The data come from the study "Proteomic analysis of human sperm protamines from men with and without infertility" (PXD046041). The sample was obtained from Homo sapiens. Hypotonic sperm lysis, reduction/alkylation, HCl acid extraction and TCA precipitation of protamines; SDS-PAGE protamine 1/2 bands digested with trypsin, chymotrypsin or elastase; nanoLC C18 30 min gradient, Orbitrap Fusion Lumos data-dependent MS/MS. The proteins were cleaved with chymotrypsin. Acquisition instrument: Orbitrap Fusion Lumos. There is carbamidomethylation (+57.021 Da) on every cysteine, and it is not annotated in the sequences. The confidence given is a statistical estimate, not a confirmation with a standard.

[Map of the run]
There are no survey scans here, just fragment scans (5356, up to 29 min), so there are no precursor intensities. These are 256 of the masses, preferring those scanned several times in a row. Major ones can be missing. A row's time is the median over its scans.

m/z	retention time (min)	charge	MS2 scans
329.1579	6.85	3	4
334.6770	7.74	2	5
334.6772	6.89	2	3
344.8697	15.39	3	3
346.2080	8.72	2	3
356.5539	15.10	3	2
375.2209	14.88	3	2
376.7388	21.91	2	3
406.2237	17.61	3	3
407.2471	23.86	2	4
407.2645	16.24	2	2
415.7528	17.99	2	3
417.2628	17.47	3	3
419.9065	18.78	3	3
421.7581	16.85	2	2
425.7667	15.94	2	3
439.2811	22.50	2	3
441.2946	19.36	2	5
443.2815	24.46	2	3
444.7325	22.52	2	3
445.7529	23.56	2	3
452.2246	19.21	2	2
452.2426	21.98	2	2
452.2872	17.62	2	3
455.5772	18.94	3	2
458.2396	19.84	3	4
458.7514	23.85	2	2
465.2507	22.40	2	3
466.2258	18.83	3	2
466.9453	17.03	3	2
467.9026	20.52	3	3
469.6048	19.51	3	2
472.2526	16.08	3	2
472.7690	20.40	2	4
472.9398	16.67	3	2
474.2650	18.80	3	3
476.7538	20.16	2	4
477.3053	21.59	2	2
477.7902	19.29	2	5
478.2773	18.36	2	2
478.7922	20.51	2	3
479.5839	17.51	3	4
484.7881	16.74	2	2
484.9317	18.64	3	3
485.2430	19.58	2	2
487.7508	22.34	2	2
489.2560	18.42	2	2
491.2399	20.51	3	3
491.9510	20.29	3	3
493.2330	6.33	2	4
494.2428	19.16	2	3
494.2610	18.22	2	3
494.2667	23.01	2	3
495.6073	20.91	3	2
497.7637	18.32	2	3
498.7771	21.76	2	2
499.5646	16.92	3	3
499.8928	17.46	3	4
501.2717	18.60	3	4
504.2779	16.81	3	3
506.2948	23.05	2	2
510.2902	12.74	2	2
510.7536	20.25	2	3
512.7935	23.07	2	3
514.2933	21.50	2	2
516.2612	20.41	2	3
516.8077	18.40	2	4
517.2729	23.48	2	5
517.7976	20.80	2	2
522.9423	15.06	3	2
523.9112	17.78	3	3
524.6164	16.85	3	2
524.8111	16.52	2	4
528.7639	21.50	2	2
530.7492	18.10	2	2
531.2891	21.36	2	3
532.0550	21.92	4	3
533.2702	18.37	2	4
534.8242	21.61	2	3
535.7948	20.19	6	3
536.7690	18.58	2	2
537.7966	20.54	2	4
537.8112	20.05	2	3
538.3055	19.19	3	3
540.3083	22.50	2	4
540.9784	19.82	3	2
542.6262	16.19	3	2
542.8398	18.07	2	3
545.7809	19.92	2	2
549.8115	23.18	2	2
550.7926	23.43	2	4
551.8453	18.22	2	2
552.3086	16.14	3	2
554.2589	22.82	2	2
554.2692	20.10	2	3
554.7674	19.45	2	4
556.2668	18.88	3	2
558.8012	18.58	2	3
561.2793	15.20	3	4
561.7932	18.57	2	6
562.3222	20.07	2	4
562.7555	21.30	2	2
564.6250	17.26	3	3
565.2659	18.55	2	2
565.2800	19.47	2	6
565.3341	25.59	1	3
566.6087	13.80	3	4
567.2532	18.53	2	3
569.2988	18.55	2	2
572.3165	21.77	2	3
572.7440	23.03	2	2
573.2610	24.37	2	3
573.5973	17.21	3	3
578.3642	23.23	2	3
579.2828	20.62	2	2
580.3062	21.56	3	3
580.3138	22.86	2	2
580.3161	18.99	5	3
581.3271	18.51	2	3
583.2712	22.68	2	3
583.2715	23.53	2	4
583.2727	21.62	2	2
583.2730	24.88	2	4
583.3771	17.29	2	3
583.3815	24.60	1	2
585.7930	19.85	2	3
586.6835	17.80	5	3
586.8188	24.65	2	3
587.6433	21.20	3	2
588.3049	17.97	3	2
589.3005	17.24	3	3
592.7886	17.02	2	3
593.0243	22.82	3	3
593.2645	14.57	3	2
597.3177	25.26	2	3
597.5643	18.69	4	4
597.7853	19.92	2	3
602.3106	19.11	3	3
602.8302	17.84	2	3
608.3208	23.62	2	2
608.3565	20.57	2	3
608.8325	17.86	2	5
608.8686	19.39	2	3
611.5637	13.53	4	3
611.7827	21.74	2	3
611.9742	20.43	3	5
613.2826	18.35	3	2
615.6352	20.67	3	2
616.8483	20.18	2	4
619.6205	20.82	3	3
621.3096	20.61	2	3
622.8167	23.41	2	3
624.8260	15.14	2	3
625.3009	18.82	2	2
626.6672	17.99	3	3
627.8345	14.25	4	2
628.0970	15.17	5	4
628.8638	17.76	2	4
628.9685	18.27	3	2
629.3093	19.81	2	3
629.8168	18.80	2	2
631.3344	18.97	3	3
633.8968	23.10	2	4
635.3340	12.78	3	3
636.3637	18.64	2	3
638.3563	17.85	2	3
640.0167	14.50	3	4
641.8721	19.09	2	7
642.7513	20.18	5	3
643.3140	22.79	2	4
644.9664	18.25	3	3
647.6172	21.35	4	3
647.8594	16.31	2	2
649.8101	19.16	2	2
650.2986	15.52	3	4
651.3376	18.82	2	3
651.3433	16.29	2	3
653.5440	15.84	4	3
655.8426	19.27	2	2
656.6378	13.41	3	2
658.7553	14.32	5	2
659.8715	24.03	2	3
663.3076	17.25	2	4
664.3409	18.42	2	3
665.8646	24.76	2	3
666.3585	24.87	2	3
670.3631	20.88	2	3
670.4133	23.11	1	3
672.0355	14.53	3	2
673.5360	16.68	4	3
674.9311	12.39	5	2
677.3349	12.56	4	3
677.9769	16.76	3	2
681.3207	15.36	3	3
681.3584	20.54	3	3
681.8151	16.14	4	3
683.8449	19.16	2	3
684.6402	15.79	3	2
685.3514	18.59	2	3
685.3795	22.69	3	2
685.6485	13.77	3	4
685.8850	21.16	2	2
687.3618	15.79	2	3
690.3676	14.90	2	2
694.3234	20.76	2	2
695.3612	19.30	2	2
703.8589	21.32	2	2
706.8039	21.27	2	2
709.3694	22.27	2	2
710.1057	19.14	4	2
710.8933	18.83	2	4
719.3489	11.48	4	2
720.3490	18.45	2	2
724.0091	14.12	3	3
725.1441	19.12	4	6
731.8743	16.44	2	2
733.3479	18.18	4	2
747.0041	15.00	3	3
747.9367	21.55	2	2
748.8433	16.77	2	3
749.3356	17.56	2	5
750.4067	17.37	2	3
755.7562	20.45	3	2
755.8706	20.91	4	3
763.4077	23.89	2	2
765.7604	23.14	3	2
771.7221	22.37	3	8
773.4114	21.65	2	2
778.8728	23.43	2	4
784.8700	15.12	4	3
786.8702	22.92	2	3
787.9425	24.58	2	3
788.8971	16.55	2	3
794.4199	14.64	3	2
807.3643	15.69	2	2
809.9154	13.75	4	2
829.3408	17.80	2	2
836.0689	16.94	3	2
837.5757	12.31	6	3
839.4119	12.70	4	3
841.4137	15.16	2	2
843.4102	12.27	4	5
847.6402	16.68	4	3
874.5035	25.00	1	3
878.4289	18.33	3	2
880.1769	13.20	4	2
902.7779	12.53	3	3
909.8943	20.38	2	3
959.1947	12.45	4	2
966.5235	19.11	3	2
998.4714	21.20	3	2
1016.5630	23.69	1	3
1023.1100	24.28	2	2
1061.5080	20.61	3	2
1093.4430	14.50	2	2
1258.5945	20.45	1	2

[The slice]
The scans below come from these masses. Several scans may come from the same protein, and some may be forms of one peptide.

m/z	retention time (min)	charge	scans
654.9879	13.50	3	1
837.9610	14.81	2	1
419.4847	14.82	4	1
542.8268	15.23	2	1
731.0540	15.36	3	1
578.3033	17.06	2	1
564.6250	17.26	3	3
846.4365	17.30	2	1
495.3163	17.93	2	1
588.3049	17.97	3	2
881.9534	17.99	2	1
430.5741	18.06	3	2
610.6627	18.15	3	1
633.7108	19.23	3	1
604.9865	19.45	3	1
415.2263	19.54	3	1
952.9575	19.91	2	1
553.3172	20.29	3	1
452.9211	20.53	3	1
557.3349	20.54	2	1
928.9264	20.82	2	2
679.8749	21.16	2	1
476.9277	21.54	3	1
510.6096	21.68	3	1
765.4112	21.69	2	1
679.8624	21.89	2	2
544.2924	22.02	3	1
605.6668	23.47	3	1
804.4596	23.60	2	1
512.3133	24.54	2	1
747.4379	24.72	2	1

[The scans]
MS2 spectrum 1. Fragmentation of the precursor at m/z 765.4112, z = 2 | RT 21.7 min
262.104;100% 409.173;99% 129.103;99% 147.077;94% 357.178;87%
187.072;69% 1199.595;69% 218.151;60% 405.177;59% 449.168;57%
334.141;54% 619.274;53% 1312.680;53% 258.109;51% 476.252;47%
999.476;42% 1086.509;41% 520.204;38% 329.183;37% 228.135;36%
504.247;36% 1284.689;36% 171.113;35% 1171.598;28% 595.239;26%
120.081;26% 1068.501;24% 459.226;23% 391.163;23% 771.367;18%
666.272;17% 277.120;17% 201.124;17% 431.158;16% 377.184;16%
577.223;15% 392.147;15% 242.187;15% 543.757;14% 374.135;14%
What it could be:
1. AIRGDEELDSLIKA (probable)
Fragment annotation: 201.124 is y2-NH3+ | 218.151 is y2+ | 377.184 is b7-H2O++ | 543.757 is b10++ | 771.367 is b7+ | 999.476 is b9+ | 1068.501 is b10-H2O+ | 1086.509 is b10+ | 1171.598 is y11-H2O+ | 1199.595 is b11+ | 1284.689 is a12+ | 1312.680 is b12+

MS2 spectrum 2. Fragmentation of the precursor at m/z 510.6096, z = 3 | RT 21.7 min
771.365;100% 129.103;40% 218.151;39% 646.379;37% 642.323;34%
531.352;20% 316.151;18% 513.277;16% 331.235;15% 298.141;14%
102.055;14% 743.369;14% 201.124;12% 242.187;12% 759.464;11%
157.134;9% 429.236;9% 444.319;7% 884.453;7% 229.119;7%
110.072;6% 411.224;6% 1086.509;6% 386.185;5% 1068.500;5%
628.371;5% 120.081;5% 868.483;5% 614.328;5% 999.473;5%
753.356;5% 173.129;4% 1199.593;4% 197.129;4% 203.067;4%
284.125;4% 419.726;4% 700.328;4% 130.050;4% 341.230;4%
Same neutral mass as scan 1, in a different charge state and at about the same time. Recurring here: that scan's b7+, b9+, b10+, b11+ and y2+.
What it could be:
1. AIRGDEELDSLIKA (confident)
Fragment annotation: 102.055 is E immonium | 157.134 is a2+ | 201.124 is y2-NH3+ | 203.067 is internal-DS | 218.151 is y2+ | 229.119 is internal-LD | 242.187 is internal-IK | 298.141 is internal-LDS-H2O | 316.151 is internal-LDS | 331.235 is y3+ | 341.230 is b3+ | 386.185 is b7++ | 429.236 is internal-LDSL | 444.319 is y4+ | 513.277 is b5+ | 531.352 is y5+ | 614.328 is a6+ | 628.371 is y6-H2O+ | 642.323 is b6+ | 646.379 is y6+ | 743.369 is a7+ | 753.356 is b7-H2O+ | 759.464 is y7+ | 771.365 is b7+ | 884.453 is b8+ | 999.473 is b9+ | 1068.500 is b10-H2O+ | 1086.509 is b10+ | 1199.593 is b11+

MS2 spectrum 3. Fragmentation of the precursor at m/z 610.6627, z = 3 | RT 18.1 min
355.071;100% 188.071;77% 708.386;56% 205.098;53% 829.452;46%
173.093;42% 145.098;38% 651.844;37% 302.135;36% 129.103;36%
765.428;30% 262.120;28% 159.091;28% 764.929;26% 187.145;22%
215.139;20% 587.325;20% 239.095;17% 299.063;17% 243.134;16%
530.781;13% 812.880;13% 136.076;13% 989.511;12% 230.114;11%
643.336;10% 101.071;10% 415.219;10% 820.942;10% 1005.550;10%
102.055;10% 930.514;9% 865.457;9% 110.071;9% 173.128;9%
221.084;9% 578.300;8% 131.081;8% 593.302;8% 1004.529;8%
What it could be:
1. TAEILELAGNASRDNKK (probable)
Fragment annotation: 102.055 is E immonium | 129.103 is y1-H2O+ | 145.098 is a2+ | 173.093 is b2+ | 302.135 is b3+ | 415.219 is b4+ | 530.781 is y10++ | 587.325 is y11++ | 643.336 is y12-NH3++ | 651.844 is y12++ | 708.386 is y13++ | 764.929 is y14++ | 765.428 is y14++ isotope | 820.942 is y15-NH3++ | 829.452 is y15++ | 989.511 is y9+

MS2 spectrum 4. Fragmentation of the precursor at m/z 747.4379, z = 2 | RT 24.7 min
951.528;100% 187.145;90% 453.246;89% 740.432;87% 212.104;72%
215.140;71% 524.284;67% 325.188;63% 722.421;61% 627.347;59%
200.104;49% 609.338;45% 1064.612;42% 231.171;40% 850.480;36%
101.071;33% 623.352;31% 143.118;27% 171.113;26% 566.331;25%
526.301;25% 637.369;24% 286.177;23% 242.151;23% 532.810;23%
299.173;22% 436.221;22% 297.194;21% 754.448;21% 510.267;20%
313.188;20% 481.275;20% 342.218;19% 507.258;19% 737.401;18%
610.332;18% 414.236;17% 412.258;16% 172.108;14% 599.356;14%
What it could be:
1. TIAQGGVLPNIQAVL (confident)
Fragment annotation: 101.071 is Q immonium | 143.118 is internal-AV-CO | 171.113 is internal-AV | 172.108 is internal-AQ-CO | 187.145 is a2+ | 200.104 is internal-AQ | 212.104 is internal-PN | 215.140 is b2+ | 231.171 is y2+ | 242.151 is internal-IQ | 286.177 is b3+ | 299.173 is internal-QAV | 313.188 is internal-IAQ | 325.188 is internal-LPN | 412.258 is y4-H2O+ | 414.236 is b4+ | 453.246 is b5-H2O+ | 510.267 is b6-H2O+ | 524.284 is internal-PNIQA | 599.356 is a7+ | 609.338 is b7-H2O+ | 623.352 is internal-PNIQAV | 627.347 is b7+ | 722.421 is b8-H2O+ | 740.432 is b8+ | 754.448 is y7+ | 951.528 is b10+ | 1064.612 is b11+

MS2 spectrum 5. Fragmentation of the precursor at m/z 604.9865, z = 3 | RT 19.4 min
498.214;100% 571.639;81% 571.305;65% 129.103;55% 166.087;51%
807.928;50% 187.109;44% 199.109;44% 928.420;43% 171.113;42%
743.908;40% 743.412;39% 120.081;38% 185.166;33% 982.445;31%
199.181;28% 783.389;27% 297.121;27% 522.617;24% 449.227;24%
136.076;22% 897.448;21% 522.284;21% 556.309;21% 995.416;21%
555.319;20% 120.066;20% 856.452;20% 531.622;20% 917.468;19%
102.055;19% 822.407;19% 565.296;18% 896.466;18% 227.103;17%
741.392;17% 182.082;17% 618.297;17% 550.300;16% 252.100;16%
What it could be:
1. TPEGERLIGDAAKNQLT (probable)
Fragment annotation: 102.055 is y1-H2O+ | 120.066 is y1+ | 171.113 is a2+ | 199.109 is b2+ | 571.305 is y16+++ | 571.639 is y16+++ isotope | 743.412 is y14++ | 743.908 is y14++ isotope | 783.389 is b7+ | 807.928 is y15++ | 856.452 is y16++ | 896.466 is b8+ | 917.468 is y9+

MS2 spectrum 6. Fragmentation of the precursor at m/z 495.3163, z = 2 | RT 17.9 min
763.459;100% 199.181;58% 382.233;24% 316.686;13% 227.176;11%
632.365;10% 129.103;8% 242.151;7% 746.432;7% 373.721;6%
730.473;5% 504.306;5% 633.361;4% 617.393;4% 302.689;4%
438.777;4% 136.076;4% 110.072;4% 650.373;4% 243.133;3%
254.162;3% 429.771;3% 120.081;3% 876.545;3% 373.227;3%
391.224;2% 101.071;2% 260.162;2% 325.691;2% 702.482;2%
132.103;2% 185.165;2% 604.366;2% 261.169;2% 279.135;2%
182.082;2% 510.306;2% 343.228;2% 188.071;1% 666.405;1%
What it could be:
1. IIPRHLQL (confident)
Fragment annotation: 101.071 is Q immonium | 110.072 is H immonium | 132.103 is y1+ | 199.181 is a2+ | 227.176 is b2+ | 242.151 is y2-H2O+ | 243.133 is y2-NH3+ | 254.162 is internal-PR | 260.162 is y2+ | 373.721 is y6-NH3++ | 382.233 is y6++ | 391.224 is internal-PRH | 429.771 is b7++ | 438.777 is y7++ | 504.306 is internal-IPRH | 510.306 is y4+ | 617.393 is b5+ | 632.365 is internal-PRHLQ | 666.405 is y5+ | 702.482 is a6+ | 730.473 is b6+ | 746.432 is y6-NH3+ | 763.459 is y6+ | 876.545 is y7+

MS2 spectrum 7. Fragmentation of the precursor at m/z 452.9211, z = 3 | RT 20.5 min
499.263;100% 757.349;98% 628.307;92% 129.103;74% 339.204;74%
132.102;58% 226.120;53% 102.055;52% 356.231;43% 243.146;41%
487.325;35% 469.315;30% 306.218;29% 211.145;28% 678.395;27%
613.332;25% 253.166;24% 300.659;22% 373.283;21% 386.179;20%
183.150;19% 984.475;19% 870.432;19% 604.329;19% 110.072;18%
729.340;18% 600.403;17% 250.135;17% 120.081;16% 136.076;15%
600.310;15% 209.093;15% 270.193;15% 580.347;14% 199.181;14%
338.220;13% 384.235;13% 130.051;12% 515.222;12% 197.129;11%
What it could be:
1. IRNDEELNKLL (confident)
Fragment annotation: 102.055 is E immonium | 132.102 is y1+ | 243.146 is internal-NK | 250.135 is b4++ | 253.166 is b2-NH3+ | 270.193 is b2+ | 356.231 is internal-LNK | 373.283 is y3+ | 384.235 is b3+ | 386.179 is internal-RND | 469.315 is y4-H2O+ | 487.325 is y4+ | 499.263 is b4+ | 515.222 is internal-RNDE | 600.310 is a5+ | 604.329 is b10-H2O++ | 613.332 is b10++ | 628.307 is b5+ | 757.349 is b6+ | 870.432 is b7+ | 984.475 is b8+

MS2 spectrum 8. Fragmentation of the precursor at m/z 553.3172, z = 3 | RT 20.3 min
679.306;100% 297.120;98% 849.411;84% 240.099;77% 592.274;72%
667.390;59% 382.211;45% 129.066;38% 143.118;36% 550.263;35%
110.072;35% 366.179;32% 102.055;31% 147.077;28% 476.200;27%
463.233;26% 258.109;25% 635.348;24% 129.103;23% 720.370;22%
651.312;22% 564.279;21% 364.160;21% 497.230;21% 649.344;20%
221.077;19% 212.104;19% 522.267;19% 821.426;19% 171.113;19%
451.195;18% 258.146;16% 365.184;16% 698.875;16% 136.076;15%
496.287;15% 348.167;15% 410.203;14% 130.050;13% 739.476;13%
What it could be:
1. GIVKDIIHDPGRGAPL (unlikely)
Fragment annotation: 110.072 is H immonium | 143.118 is a2+ | 171.113 is b2+ | 496.287 is b9++ | 667.390 is y7+ | 739.476 is b7+

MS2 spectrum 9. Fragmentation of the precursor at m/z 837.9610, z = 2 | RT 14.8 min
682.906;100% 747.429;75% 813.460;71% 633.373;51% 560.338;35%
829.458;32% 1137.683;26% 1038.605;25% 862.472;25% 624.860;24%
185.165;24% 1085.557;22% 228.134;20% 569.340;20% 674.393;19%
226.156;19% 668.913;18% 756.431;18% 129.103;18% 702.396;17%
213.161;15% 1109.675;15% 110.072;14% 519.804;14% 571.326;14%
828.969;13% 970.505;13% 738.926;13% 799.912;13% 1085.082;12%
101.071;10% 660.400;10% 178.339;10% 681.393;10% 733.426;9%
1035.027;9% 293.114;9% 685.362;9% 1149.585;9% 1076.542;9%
What it could be:
1. RVVSEGGKPKVQVEY (confident)
Fragment annotation: 101.071 is Q immonium | 226.156 is internal-KP | 228.134 is internal-VQ | 293.114 is y2-H2O+ | 519.804 is b10++ | 560.338 is b11-H2O++ | 569.340 is b11++ | 571.326 is b5+ | 624.860 is b12-NH3++ | 633.373 is b12++ | 674.393 is b13-NH3++ | 681.393 is internal-PKVQVE | 682.906 is b13++ | 685.362 is b7+ | 738.926 is b14-NH3++ | 747.429 is b14++ | 813.460 is b8+ | 828.969 is precursor-H2O++ | 829.458 is precursor-NH3++ | 862.472 is y7+ | 1038.605 is b10+ | 1109.675 is a11+ | 1137.683 is b11+

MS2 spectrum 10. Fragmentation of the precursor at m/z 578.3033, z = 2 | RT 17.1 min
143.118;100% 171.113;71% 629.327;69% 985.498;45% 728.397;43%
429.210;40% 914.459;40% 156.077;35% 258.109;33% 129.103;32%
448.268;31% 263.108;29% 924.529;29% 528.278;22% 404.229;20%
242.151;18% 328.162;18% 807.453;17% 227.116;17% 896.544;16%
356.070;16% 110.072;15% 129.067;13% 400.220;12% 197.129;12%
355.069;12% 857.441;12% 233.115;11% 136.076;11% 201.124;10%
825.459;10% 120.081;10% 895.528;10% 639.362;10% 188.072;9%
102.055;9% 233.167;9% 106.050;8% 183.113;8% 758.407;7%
What it could be:
1. GIAGEVTVTTAH (confident)
Fragment annotation: 102.055 is E immonium | 110.072 is H immonium | 129.067 is internal-AG | 143.118 is a2+ | 156.077 is y1+ | 171.113 is b2+ | 183.113 is internal-VT-H2O | 201.124 is internal-VT | 227.116 is y2+ | 242.151 is b3+ | 258.109 is internal-AGE | 328.162 is y3+ | 429.210 is y4+ | 528.278 is y5+ | 629.327 is y6+ | 728.397 is y7+ | 857.441 is y8+ | 914.459 is y9+ | 985.498 is y10+

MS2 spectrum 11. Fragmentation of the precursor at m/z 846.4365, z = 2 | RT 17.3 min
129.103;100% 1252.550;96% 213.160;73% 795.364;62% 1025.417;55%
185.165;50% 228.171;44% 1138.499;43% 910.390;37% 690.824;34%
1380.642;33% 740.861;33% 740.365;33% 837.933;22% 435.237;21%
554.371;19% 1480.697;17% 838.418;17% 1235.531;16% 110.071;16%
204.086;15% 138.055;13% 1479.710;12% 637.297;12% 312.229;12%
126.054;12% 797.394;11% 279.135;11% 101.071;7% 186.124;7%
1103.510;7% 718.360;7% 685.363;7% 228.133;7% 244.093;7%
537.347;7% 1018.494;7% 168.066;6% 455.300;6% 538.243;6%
What it could be:
1. VIVKNIDDGTSDRPY (confident)
Fragment annotation: 185.165 is a2+ | 213.160 is b2+ | 228.133 is internal-NI | 228.171 is internal-VK | 279.135 is y2+ | 312.229 is b3+ | 435.237 is y3+ | 455.300 is internal-IVKN | 537.347 is b5-NH3+ | 554.371 is b5+ | 637.297 is y5+ | 690.824 is y12++ | 740.365 is y13++ | 740.861 is y13++ isotope | 795.364 is y7+ | 837.933 is precursor-NH3++ | 910.390 is y8+ | 1025.417 is y9+ | 1138.499 is y10+ | 1235.531 is y11-NH3+ | 1252.550 is y11+ | 1380.642 is y12+ | 1479.710 is y13+

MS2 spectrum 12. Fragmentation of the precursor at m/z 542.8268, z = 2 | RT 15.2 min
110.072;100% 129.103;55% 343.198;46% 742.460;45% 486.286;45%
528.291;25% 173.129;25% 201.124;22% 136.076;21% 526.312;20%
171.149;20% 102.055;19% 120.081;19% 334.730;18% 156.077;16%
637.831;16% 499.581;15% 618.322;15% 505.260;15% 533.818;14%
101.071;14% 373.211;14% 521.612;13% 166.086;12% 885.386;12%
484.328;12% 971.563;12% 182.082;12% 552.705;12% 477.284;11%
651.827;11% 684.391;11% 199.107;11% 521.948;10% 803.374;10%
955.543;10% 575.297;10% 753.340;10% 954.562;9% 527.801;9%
What it could be:
1. KLSAPTIPEK as its M+1 isotope (possible)
Fragment annotation: 102.055 is E immonium | 129.103 is y1-H2O+ | 373.211 is y3+ | 486.286 is y4+ | 533.818 is precursor-NH3++ | 684.391 is y6+ | 955.543 is y9+

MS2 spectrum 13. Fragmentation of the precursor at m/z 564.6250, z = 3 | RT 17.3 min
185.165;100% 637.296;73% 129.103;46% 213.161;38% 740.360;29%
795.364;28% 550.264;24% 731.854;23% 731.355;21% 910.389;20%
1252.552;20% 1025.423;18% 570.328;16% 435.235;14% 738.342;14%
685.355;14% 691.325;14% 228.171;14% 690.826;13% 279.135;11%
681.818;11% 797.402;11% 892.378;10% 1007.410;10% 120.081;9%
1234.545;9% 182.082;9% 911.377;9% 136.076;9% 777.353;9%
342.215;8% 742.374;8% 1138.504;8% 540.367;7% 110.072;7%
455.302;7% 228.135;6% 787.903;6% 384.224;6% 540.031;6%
Same neutral mass as scan 11, in a different charge state and at about the same time. Shared peaks include that scan's y5+, y7+, y8+, y9+, y10+, y11+, y12++ and y13++.
What it could be:
1. VIVKNIDDGTSDRPY (confident)
Fragment annotation: 136.076 is Y immonium | 182.082 is y1+ | 185.165 is a2+ | 213.161 is b2+ | 228.135 is internal-NI | 228.171 is internal-VK | 279.135 is y2+ | 342.215 is internal-VKN | 435.235 is y3+ | 455.302 is internal-IVKN | 550.264 is y4+ | 637.296 is y5+ | 681.818 is y12-H2O++ | 690.826 is y12++ | 691.325 is y12++ isotope | 731.355 is y13-H2O++ | 731.854 is y13-H2O++ isotope | 738.342 is y6+ | 740.360 is y13++ | 777.353 is y7-H2O+ | 787.903 is y14-H2O++ | 795.364 is y7+ | 892.378 is y8-H2O+ | 910.389 is y8+ | 1007.410 is y9-H2O+ | 1025.423 is y9+ | 1138.504 is y10+ | 1234.545 is y11-H2O+ | 1252.552 is y11+

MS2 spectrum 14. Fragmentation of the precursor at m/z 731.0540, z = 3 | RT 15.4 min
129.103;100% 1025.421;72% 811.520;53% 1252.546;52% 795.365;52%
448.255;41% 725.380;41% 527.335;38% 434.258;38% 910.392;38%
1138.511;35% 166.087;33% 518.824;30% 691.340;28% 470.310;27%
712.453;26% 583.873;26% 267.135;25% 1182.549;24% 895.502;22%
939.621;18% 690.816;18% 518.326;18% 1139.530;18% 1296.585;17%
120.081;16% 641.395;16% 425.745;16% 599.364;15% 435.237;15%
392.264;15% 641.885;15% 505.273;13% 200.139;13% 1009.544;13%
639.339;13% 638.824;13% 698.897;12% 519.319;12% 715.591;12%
Relative to scan 11, this peptide measures about 499.28 Da heavier. Recurring here: scan 11's y3+, y7+, y8+, y9+, y10+, y11+ and y12++. Shifted by that mass: that scan's b2+ to 712.453 (b7+ here), b3+ to 811.520 (b8+ here).
What it could be:
1. SGRKAVIVKNIDDGTSDRPY (probable)
Fragment annotation: 200.139 is internal-KA | 435.237 is y3+ | 470.310 is b9++ | 518.326 is b10-H2O++ | 518.824 is b10-NH3++ | 527.335 is b10++ | 583.873 is b11++ | 599.364 is b6+ | 641.395 is b12++ | 690.816 is y12++ | 698.897 is b13++ | 712.453 is b7+ | 725.380 is precursor-NH3+++ | 795.365 is y7+ | 811.520 is b8+ | 910.392 is y8+ | 939.621 is b9+ | 1025.421 is y9+ | 1138.511 is y10+ | 1252.546 is y11+

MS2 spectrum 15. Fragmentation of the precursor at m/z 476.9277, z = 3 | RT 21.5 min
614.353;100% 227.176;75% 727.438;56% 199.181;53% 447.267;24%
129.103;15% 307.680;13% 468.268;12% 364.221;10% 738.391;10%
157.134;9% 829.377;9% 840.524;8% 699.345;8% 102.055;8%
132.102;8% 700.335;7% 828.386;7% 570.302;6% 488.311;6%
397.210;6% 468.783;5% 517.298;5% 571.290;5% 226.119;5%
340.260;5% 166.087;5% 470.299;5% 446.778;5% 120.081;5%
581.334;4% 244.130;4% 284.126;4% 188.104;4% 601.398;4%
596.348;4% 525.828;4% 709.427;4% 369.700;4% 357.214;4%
What it could be:
1. AIRNDEELN[+0.9840]KLL (probable)
Fragment annotation: 102.055 is E immonium | 132.102 is y1+ | 157.134 is a2+ | 227.176 is y2-H2O+ | 470.299 is y4-H2O+ | 488.311 is y4+ | 570.302 is b5+ | 601.398 is y5+ | 699.345 is b6+ | 828.386 is b7+

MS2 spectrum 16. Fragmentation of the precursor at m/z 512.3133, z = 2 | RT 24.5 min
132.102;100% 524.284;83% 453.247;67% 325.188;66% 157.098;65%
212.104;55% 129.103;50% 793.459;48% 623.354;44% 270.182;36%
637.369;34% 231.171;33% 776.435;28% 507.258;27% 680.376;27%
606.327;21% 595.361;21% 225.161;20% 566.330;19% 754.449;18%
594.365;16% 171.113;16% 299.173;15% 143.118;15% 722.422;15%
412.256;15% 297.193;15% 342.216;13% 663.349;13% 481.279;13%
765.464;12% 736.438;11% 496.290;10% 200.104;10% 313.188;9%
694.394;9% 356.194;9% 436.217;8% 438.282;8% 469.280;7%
Relative to scan 4, this peptide measures about 470.25 Da lighter. Shared peaks include that scan's y2+ and y7+. Moved by the same mass: scan 4's b7+ to 157.098 (b2+ here), b8+ to 270.182 (b3+ here), b10+ to 481.279 (b5+ here), b11+ to 594.365 (b6+ here).
What it could be:
1. GVLPNIQAVL (confident)
Fragment annotation: 129.103 is a2+ | 132.102 is y1+ | 157.098 is b2+ | 231.171 is y2+ | 270.182 is b3+ | 299.173 is internal-QAV | 313.188 is internal-IQA | 325.188 is internal-LPN | 356.194 is internal-NIQ | 412.256 is y4-H2O+ | 453.247 is internal-PNIQ | 481.279 is b5+ | 524.284 is internal-PNIQA | 594.365 is b6+ | 623.354 is internal-PNIQAV | 722.422 is b7+ | 754.449 is y7+ | 765.464 is a8+ | 776.435 is b8-NH3+ | 793.459 is b8+

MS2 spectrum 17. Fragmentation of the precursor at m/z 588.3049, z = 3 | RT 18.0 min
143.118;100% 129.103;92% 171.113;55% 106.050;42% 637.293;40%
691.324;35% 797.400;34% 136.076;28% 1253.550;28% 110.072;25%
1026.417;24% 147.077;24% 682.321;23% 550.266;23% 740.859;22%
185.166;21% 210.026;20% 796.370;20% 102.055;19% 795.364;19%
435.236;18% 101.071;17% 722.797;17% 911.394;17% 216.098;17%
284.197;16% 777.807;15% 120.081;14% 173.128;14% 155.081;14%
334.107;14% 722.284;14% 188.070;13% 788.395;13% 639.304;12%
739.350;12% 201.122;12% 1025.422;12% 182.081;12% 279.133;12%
Compared with scan 11, this peptide measures about 71.03 Da heavier. Shared peaks include that scan's y2+, y3+, y5+, y7+ and y9+. Shifted by that mass: that scan's b2+ to 284.197 (b3+ here).
What it could be:
1. AVIVKNIDDGTSDRPY (confident)
Fragment annotation: 136.076 is Y immonium | 143.118 is a2+ | 171.113 is b2+ | 182.081 is y1+ | 279.133 is y2+ | 284.197 is b3+ | 435.236 is y3+ | 550.266 is y4+ | 637.293 is y5+ | 788.395 is y14-NH3++ | 795.364 is y7+ | 1025.422 is y9+

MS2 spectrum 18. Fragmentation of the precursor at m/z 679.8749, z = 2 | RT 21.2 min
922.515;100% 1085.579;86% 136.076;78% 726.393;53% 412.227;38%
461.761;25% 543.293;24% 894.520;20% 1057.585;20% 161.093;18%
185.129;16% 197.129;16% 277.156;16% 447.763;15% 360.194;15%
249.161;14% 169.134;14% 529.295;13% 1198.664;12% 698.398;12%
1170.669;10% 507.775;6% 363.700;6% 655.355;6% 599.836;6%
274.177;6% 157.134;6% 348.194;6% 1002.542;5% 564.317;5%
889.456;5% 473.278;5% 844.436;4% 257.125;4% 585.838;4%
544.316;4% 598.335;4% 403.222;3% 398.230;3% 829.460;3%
What it could be:
1. AERIGAGAPVYLAA (confident)
Fragment annotation: 136.076 is Y immonium | 157.134 is internal-LA-CO | 161.093 is y2+ | 169.134 is internal-PV-CO | 185.129 is internal-LA | 197.129 is internal-PV | 249.161 is internal-YL-CO | 257.125 is internal-GAGA | 274.177 is y3+ | 277.156 is internal-YL | 348.194 is internal-YLA | 360.194 is internal-PVY | 363.700 is b8++ | 403.222 is b9-H2O++ | 412.227 is b9++ | 461.761 is b10++ | 473.278 is internal-PVYL | 543.293 is b11++ | 544.316 is internal-PVYLA | 598.335 is b6+ | 599.836 is b12++ | 655.355 is b7+ | 698.398 is a8+ | 726.393 is b8+ | 894.520 is a10+ | 922.515 is b10+ | 1057.585 is a11+ | 1085.579 is b11+ | 1170.669 is a12+ | 1198.664 is b12+

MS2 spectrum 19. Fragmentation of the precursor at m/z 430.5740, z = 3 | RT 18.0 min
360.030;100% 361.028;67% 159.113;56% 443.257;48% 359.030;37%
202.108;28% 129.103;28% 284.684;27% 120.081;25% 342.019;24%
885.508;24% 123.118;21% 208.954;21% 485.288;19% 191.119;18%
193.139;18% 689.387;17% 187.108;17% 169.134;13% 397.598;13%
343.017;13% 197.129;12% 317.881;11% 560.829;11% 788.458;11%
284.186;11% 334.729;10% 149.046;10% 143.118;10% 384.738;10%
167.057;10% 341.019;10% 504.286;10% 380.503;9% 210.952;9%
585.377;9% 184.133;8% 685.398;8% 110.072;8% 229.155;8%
What it could be:
1. SVAFPVEDVAKK (probable)
Fragment annotation: 120.081 is F immonium | 129.103 is y1-H2O+ | 159.113 is a2+ | 187.108 is b2+ | 443.257 is y8++ | 689.387 is y6+ | 788.458 is y7+ | 885.508 is y8+

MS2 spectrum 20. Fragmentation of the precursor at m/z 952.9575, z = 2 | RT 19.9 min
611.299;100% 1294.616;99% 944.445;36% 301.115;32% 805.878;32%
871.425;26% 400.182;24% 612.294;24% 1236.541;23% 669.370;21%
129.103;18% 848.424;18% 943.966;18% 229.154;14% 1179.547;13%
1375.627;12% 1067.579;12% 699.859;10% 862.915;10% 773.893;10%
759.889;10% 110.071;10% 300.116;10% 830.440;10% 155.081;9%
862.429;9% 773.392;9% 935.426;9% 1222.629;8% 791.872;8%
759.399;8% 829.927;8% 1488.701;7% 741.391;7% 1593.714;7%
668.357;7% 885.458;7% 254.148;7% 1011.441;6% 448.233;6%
What it could be:
1. [+42.0106]-SGGGVIRGPAGNNDCRIY (possible)
Fragment annotation: 155.081 is internal-GP | 301.115 is b4+ | 400.182 is b5+ | 611.299 is y4+ | 669.370 is b7+ | 805.878 is b16++ | 944.445 is precursor-NH3++ | 1011.441 is y8+ | 1236.541 is y11+ | 1294.616 is b14+ | 1375.627 is y12-NH3+ | 1488.701 is y13-NH3+ | 1593.714 is b16-NH3+

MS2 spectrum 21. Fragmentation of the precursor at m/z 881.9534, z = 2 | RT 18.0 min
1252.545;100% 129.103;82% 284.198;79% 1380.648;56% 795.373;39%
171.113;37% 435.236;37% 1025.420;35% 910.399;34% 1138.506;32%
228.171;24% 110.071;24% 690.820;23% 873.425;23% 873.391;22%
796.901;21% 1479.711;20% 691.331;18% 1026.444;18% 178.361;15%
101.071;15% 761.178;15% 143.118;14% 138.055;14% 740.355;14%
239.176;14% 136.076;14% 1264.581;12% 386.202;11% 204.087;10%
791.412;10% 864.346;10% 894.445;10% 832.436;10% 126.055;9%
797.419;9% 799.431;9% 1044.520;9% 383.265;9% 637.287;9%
Same neutral mass as scan 17, at another charge and at about the same time. The peaks in common include that scan's b2+, b3+, y3+, y5+, y7+ and y9+.
What it could be:
1. AVIVKNIDDGTSDRPY (confident)
Fragment annotation: 136.076 is Y immonium | 143.118 is a2+ | 171.113 is b2+ | 228.171 is internal-VK | 284.198 is b3+ | 383.265 is b4+ | 435.236 is y3+ | 637.287 is y5+ | 690.820 is y12++ | 740.355 is y13++ | 791.412 is b15++ | 795.373 is y7+ | 796.901 is y14++ | 873.425 is precursor-NH3++ | 910.399 is y8+ | 1025.420 is y9+ | 1138.506 is y10+ | 1252.545 is y11+ | 1380.648 is y12+ | 1479.711 is y13+

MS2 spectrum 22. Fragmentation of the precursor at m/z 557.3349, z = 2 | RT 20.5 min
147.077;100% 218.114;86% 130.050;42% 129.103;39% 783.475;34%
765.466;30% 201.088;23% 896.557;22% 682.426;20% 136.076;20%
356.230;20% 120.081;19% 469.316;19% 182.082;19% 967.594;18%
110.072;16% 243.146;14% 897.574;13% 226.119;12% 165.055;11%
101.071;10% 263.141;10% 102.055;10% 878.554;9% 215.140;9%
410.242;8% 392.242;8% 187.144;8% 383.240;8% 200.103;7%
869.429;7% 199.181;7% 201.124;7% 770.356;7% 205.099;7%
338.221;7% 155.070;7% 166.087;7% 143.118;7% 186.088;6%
What it could be:
1. NKLLGGVTIAQ (confident)
Fragment annotation: 101.071 is Q immonium | 130.050 is y1-NH3+ | 147.077 is y1+ | 187.144 is internal-TI-CO | 200.103 is y2-H2O+ | 201.088 is y2-NH3+ | 201.124 is internal-VT | 215.140 is internal-TI | 218.114 is y2+ | 226.119 is b2-NH3+ | 243.146 is b2+ | 338.221 is b3-H2O+ | 356.230 is b3+ | 383.240 is b8-H2O++ | 392.242 is b8++ | 469.316 is b4+ | 682.426 is b7+ | 765.466 is b8-H2O+ | 783.475 is b8+ | 878.554 is b9-H2O+ | 896.557 is b9+ | 967.594 is b10+

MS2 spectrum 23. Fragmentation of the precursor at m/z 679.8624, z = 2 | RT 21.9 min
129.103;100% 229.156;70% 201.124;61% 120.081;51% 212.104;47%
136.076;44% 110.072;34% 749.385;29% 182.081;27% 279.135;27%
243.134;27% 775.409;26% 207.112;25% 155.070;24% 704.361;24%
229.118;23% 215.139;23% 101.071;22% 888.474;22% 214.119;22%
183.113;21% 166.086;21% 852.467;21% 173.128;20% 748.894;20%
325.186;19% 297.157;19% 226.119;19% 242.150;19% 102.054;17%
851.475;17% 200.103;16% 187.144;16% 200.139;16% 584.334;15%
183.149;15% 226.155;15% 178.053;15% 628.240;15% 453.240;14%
What it could be:
1. EVLELAGNASKDL (likely)
Fragment annotation: 102.054 is a1+ | 201.124 is a2+ | 229.118 is b2+ | 453.240 is b4-H2O+ | 584.334 is b5+ | 704.361 is y7+ | 775.409 is y8+ | 888.474 is y9+

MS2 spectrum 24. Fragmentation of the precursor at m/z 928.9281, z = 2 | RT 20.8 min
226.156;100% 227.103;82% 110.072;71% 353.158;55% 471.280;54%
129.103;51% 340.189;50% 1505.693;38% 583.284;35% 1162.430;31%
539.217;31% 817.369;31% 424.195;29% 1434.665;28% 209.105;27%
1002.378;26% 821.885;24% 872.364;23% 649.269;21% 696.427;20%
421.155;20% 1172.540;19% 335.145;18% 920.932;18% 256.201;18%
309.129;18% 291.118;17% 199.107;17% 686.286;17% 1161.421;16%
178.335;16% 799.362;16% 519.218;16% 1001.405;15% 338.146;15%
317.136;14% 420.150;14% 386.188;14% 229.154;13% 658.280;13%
What it could be:
1. NTHADFADECPKPELL (confident)
Fragment annotation: 110.072 is H immonium | 335.145 is b3-H2O+ | 340.189 is internal-PEL | 353.158 is b3+ | 386.188 is internal-CPK | 424.195 is b4+ | 471.280 is y4+ | 539.217 is b5+ | 686.286 is b6+ | 696.427 is y6+ | 872.364 is b8+ | 1001.405 is b9+ | 1161.421 is b10+

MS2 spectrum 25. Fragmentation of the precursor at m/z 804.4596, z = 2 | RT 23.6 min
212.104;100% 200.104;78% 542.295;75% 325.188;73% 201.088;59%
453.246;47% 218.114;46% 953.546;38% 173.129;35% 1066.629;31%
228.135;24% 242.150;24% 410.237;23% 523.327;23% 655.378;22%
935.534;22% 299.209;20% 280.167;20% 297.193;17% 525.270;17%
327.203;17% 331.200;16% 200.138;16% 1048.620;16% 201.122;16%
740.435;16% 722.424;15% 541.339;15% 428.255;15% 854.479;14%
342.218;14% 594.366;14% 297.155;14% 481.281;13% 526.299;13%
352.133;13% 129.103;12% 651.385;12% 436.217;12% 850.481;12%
What it could be:
1. LGGVTIAQGGVLPNIQA (confident)
Fragment annotation: 173.129 is internal-VT-CO | 200.104 is y2-H2O+ | 200.138 is a3+ | 201.088 is y2-NH3+ | 201.122 is internal-VT | 212.104 is internal-PN | 218.114 is y2+ | 228.135 is b3+ | 242.150 is internal-IQ | 299.209 is a4+ | 325.188 is internal-LPN | 327.203 is b4+ | 331.200 is y3+ | 410.237 is b5-H2O+ | 428.255 is b5+ | 453.246 is internal-PNIQ | 523.327 is b6-H2O+ | 525.270 is y5-NH3+ | 541.339 is b6+ | 542.295 is y5+ | 594.366 is b7-H2O+ | 655.378 is y6+ | 722.424 is b8-H2O+ | 740.435 is b8+ | 854.479 is b10+ | 935.534 is b11-H2O+ | 953.546 is b11+ | 1048.620 is b12-H2O+ | 1066.629 is b12+

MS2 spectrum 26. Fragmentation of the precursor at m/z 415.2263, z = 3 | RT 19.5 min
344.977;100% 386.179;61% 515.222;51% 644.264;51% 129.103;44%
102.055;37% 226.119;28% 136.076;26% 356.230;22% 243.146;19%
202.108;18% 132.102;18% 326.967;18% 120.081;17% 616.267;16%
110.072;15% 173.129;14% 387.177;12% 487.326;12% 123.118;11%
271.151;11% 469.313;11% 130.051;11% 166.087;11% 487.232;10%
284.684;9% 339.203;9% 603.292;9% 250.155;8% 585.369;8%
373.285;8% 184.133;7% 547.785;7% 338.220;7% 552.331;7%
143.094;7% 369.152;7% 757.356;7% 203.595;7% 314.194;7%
Against scan 7, this peptide measures about 113.08 Da lighter. The peaks in common include that scan's y1+, y3+ and y4+. Moved by the same mass: scan 7's b3+ to 271.151 (b2+ here), b4+ to 386.179 (b3+ here), b5+ to 515.222 (b4+ here), b6+ to 644.264 (b5+ here), b7+ to 757.356 (b6+ here).
What it could be:
1. RNDEELNKLL (confident)
Fragment annotation: 102.055 is E immonium | 132.102 is y1+ | 271.151 is b2+ | 356.230 is y6-H2O++ | 369.152 is b3-NH3+ | 373.285 is y3+ | 386.179 is b3+ | 469.313 is y4-H2O+ | 487.326 is y4+ | 515.222 is b4+ | 547.785 is b9-H2O++ | 616.267 is a5+ | 644.264 is b5+ | 757.356 is b6+

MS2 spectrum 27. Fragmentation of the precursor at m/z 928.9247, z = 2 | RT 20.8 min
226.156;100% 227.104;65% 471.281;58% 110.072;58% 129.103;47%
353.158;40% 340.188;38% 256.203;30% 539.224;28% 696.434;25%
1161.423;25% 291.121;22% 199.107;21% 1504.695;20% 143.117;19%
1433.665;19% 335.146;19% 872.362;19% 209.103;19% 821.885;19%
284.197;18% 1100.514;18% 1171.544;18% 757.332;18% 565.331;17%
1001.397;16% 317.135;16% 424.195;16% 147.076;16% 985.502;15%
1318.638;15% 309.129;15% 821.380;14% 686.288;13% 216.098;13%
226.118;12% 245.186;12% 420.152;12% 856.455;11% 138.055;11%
The same precursor as scan 24 and at about the same time. Shared peaks include scan 24's b4+, b5+, b6+, b8+, b9+, b10+, y4+ and y6+.
What it could be:
1. NTHADFADECPKPELL (confident)
Fragment annotation: 110.072 is H immonium | 199.107 is internal-PE-CO | 209.103 is internal-HA | 216.098 is b2+ | 226.156 is internal-PK | 227.104 is internal-PE | 245.186 is y2+ | 335.146 is b3-H2O+ | 340.188 is internal-PEL | 353.158 is b3+ | 424.195 is b4+ | 471.281 is y4+ | 539.224 is b5+ | 565.331 is internal-PKPEL | 686.288 is b6+ | 696.434 is y6+ | 757.332 is b7+ | 821.380 is y14++ | 821.885 is y14++ isotope | 856.455 is y7+ | 872.362 is b8+ | 985.502 is y8+ | 1001.397 is b9+ | 1100.514 is y9+ | 1161.423 is b10+ | 1318.638 is y11+ | 1433.665 is y12+ | 1504.695 is y13+

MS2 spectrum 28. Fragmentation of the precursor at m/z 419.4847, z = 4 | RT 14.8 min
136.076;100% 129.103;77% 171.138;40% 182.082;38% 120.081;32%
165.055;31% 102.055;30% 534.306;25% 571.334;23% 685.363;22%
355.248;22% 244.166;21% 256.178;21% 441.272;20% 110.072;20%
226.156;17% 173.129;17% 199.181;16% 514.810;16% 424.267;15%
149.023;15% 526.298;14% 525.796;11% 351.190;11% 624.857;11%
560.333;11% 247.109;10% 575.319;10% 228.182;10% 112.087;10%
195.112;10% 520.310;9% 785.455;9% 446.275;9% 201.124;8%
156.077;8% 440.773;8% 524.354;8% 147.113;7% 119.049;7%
What it could be:
1. RVVSEGGKPKVQVEY (probable)
Fragment annotation: 102.055 is E immonium | 112.087 is R-NH3 immonium | 136.076 is Y immonium | 182.082 is y1+ | 228.182 is a2+ | 256.178 is b2+ | 355.248 is b3+ | 424.267 is b4-H2O+ | 560.333 is b11-H2O++ | 624.857 is b12-NH3++ | 685.363 is b7+

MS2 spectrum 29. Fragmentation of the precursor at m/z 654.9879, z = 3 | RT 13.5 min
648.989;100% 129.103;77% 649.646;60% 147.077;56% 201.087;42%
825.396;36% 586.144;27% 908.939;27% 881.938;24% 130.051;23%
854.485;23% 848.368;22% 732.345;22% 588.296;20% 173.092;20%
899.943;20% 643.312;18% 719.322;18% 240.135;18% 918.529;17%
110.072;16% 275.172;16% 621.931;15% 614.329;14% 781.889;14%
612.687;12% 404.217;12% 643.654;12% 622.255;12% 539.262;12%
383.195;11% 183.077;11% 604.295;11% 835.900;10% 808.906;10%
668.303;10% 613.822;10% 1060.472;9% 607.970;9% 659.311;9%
What it could be:
1. EALSVKEETKEDAEEKQ (confident)
Fragment annotation: 130.051 is y1-NH3+ | 147.077 is y1+ | 173.092 is a2+ | 183.077 is b2-H2O+ | 201.087 is b2+ | 275.172 is y2+ | 383.195 is b4-H2O+ | 404.217 is y3+ | 539.262 is y9++ | 588.296 is y15+++ | 604.295 is y5+ | 613.822 is b11-H2O++ | 614.329 is b11-H2O++ isotope | 648.989 is precursor-H2O+++ | 668.303 is y11++ | 719.322 is y6+ | 732.345 is y12++ | 781.889 is y13++ | 825.396 is y14++ | 835.900 is b15-H2O++ | 848.368 is y7+ | 881.938 is y15++ | 899.943 is b16-H2O++ | 908.939 is b16++ | 1060.472 is y9-NH3+

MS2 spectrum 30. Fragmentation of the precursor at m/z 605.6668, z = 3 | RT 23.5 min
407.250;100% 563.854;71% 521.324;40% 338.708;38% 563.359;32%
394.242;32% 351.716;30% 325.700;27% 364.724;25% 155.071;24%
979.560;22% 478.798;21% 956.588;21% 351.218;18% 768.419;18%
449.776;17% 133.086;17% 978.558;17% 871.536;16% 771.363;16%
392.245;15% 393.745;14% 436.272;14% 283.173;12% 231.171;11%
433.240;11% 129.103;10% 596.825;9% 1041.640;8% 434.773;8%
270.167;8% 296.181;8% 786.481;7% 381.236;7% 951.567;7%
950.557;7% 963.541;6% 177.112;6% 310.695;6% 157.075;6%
What it could be: not identified

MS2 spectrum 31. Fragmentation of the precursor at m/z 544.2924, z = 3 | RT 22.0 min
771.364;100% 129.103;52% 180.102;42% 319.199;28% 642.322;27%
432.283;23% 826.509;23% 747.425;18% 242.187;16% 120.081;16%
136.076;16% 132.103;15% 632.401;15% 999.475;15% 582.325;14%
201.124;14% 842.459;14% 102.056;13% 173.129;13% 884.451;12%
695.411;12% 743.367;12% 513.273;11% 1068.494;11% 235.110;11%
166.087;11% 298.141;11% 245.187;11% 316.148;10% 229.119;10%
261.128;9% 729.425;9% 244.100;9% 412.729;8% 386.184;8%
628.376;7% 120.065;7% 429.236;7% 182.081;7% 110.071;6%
Compared with scan 1, this peptide measures about 101.05 Da heavier. Recurring here: that scan's b7+ and b9+. Shifted by that mass: scan 1's y2+ to 319.199 (y3+ here).
What it could be:
1. AIRGDEELDSLIKAT (confident)
Fragment annotation: 102.056 is y1-H2O+ | 120.065 is y1+ | 173.129 is internal-SL-CO | 201.124 is internal-SL | 229.119 is internal-LD | 242.187 is internal-IK | 298.141 is internal-LDS-H2O | 316.148 is internal-LDS | 319.199 is y3+ | 386.184 is b7++ | 429.236 is internal-LDSL | 432.283 is y4+ | 513.273 is b5+ | 632.401 is y6+ | 642.322 is b6+ | 729.425 is y7-H2O+ | 743.367 is a7+ | 747.425 is y7+ | 771.364 is b7+ | 884.451 is b8+ | 999.475 is b9+ | 1068.494 is b10-H2O+

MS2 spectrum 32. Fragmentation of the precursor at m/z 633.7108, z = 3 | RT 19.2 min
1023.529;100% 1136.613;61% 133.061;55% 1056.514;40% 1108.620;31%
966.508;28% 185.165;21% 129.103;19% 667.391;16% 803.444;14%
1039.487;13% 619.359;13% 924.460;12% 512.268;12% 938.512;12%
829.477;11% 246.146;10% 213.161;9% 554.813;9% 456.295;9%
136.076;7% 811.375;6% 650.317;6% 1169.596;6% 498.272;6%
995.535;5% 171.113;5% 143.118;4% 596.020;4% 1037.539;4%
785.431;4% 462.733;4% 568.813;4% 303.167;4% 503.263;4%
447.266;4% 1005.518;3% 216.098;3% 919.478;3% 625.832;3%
What it could be:
1. IKGIVKDIIHDPGRGAPL (possible)
Fragment annotation: 596.020 is y17+++ | 667.391 is y7+ | 829.477 is y16++ | 919.478 is y9+

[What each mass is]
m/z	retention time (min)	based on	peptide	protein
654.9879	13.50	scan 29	EALSVKEETKEDAEEKQ	RANBP1
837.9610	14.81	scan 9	RVVSEGGKPKVQVEY	HSPA2
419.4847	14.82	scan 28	RVVSEGGKPKVQVEY	HSPA2
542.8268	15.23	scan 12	KLSAPTIPEK as its M+1 isotope (uncertain)	SPATA32, if the peptide is right
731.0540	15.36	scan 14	SGRKAVIVKNIDDGTSDRPY	RPL27
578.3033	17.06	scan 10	GIAGEVTVTTAH	CABYR (or a close relative)
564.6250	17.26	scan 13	VIVKNIDDGTSDRPY	RPL27
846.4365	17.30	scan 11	VIVKNIDDGTSDRPY	RPL27
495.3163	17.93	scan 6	IIPRHLQL	H2AC1 (or a close relative)
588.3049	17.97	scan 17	AVIVKNIDDGTSDRPY	RPL27
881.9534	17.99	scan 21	AVIVKNIDDGTSDRPY	RPL27
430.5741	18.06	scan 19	SVAFPVEDVAKK	CABYR
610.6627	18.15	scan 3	TAEILELAGNASRDNKK	H2AC1
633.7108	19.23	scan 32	IKGIVKDIIHDPGRGAPL (uncertain)	RPL8, if the peptide is right
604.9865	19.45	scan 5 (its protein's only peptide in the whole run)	TPEGERLIGDAAKNQLT	HSPA5 (rests on one peptide)
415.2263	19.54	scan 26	RNDEELNKLL	H2AC1 (or a close relative)
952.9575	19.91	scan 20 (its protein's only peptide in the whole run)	[+42.0106]-SGGGVIRGPAGNNDCRIY (only a guess)	SRSF1, if the peptide is right (rests on one peptide)
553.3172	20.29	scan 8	GIVKDIIHDPGRGAPL (only a guess)	RPL8, if the peptide is right
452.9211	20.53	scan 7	IRNDEELNKLL	H2AC1 (or a close relative)
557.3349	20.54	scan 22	NKLLGGVTIAQ	H2AC1 (or a close relative)
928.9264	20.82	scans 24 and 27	NTHADFADECPKPELL	RANBP1
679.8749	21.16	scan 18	AERIGAGAPVYLAA	H2AC1
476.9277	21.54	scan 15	AIRNDEELN[+0.9840]KLL	H2AC1 (or a close relative)
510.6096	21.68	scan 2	AIRGDEELDSLIKA	H2AZ1 (or a close relative)
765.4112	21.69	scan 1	AIRGDEELDSLIKA	H2AZ1 (or a close relative)
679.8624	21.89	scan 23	EVLELAGNASKDL (uncertain)	H2AZ1 (or a close relative), if the peptide is right
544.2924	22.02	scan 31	AIRGDEELDSLIKAT	H2AZ1 (or a close relative)
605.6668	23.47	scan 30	unknown	-
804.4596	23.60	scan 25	LGGVTIAQGGVLPNIQA	H2AC1 (or a close relative)
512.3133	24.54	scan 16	GVLPNIQAVL	H2AC1 (or a close relative)
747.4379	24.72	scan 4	TIAQGGVLPNIQAVL	H2AC1 (or a close relative)

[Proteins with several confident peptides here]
- Scans 1, 2 and 31: 2 peptides of Histone H2A.Z (H2AZ1, P0C0S5). These scans cover residues 90-104 of its 128 residues. Each could also come from a close relative. Scan 23 may belong here too.
- Scans 3, 4, 6, 7, 15, 16, 18, 22, 25 and 26: 10 peptides of Histone H2A type 1-A (H2AC1, Q96QV6). These scans cover residues 41-54, 60-76 and 79-116 of its 131 residues. 8 of the peptides could also come from a close relative.
- Scans 10 and 19: 2 peptides of Isoform 3 of Calcium-binding tyrosine phosphorylation-regulated protein (CABYR, O75952-3). These scans cover residues 333-344 and 359-370 of its 379 residues. 1 of the peptides could also come from a close relative.
- Scans 11, 13, 14, 17 and 21: 3 peptides of Large ribosomal subunit protein eL27 (RPL27, P61353). These scans cover residues 19-38 of its 136 residues.
- Scans 24, 27 and 29: 2 peptides of Ran-specific GTPase-activating protein (RANBP1, P43487). These scans cover residues 123-138 and 185-201 of its 201 residues.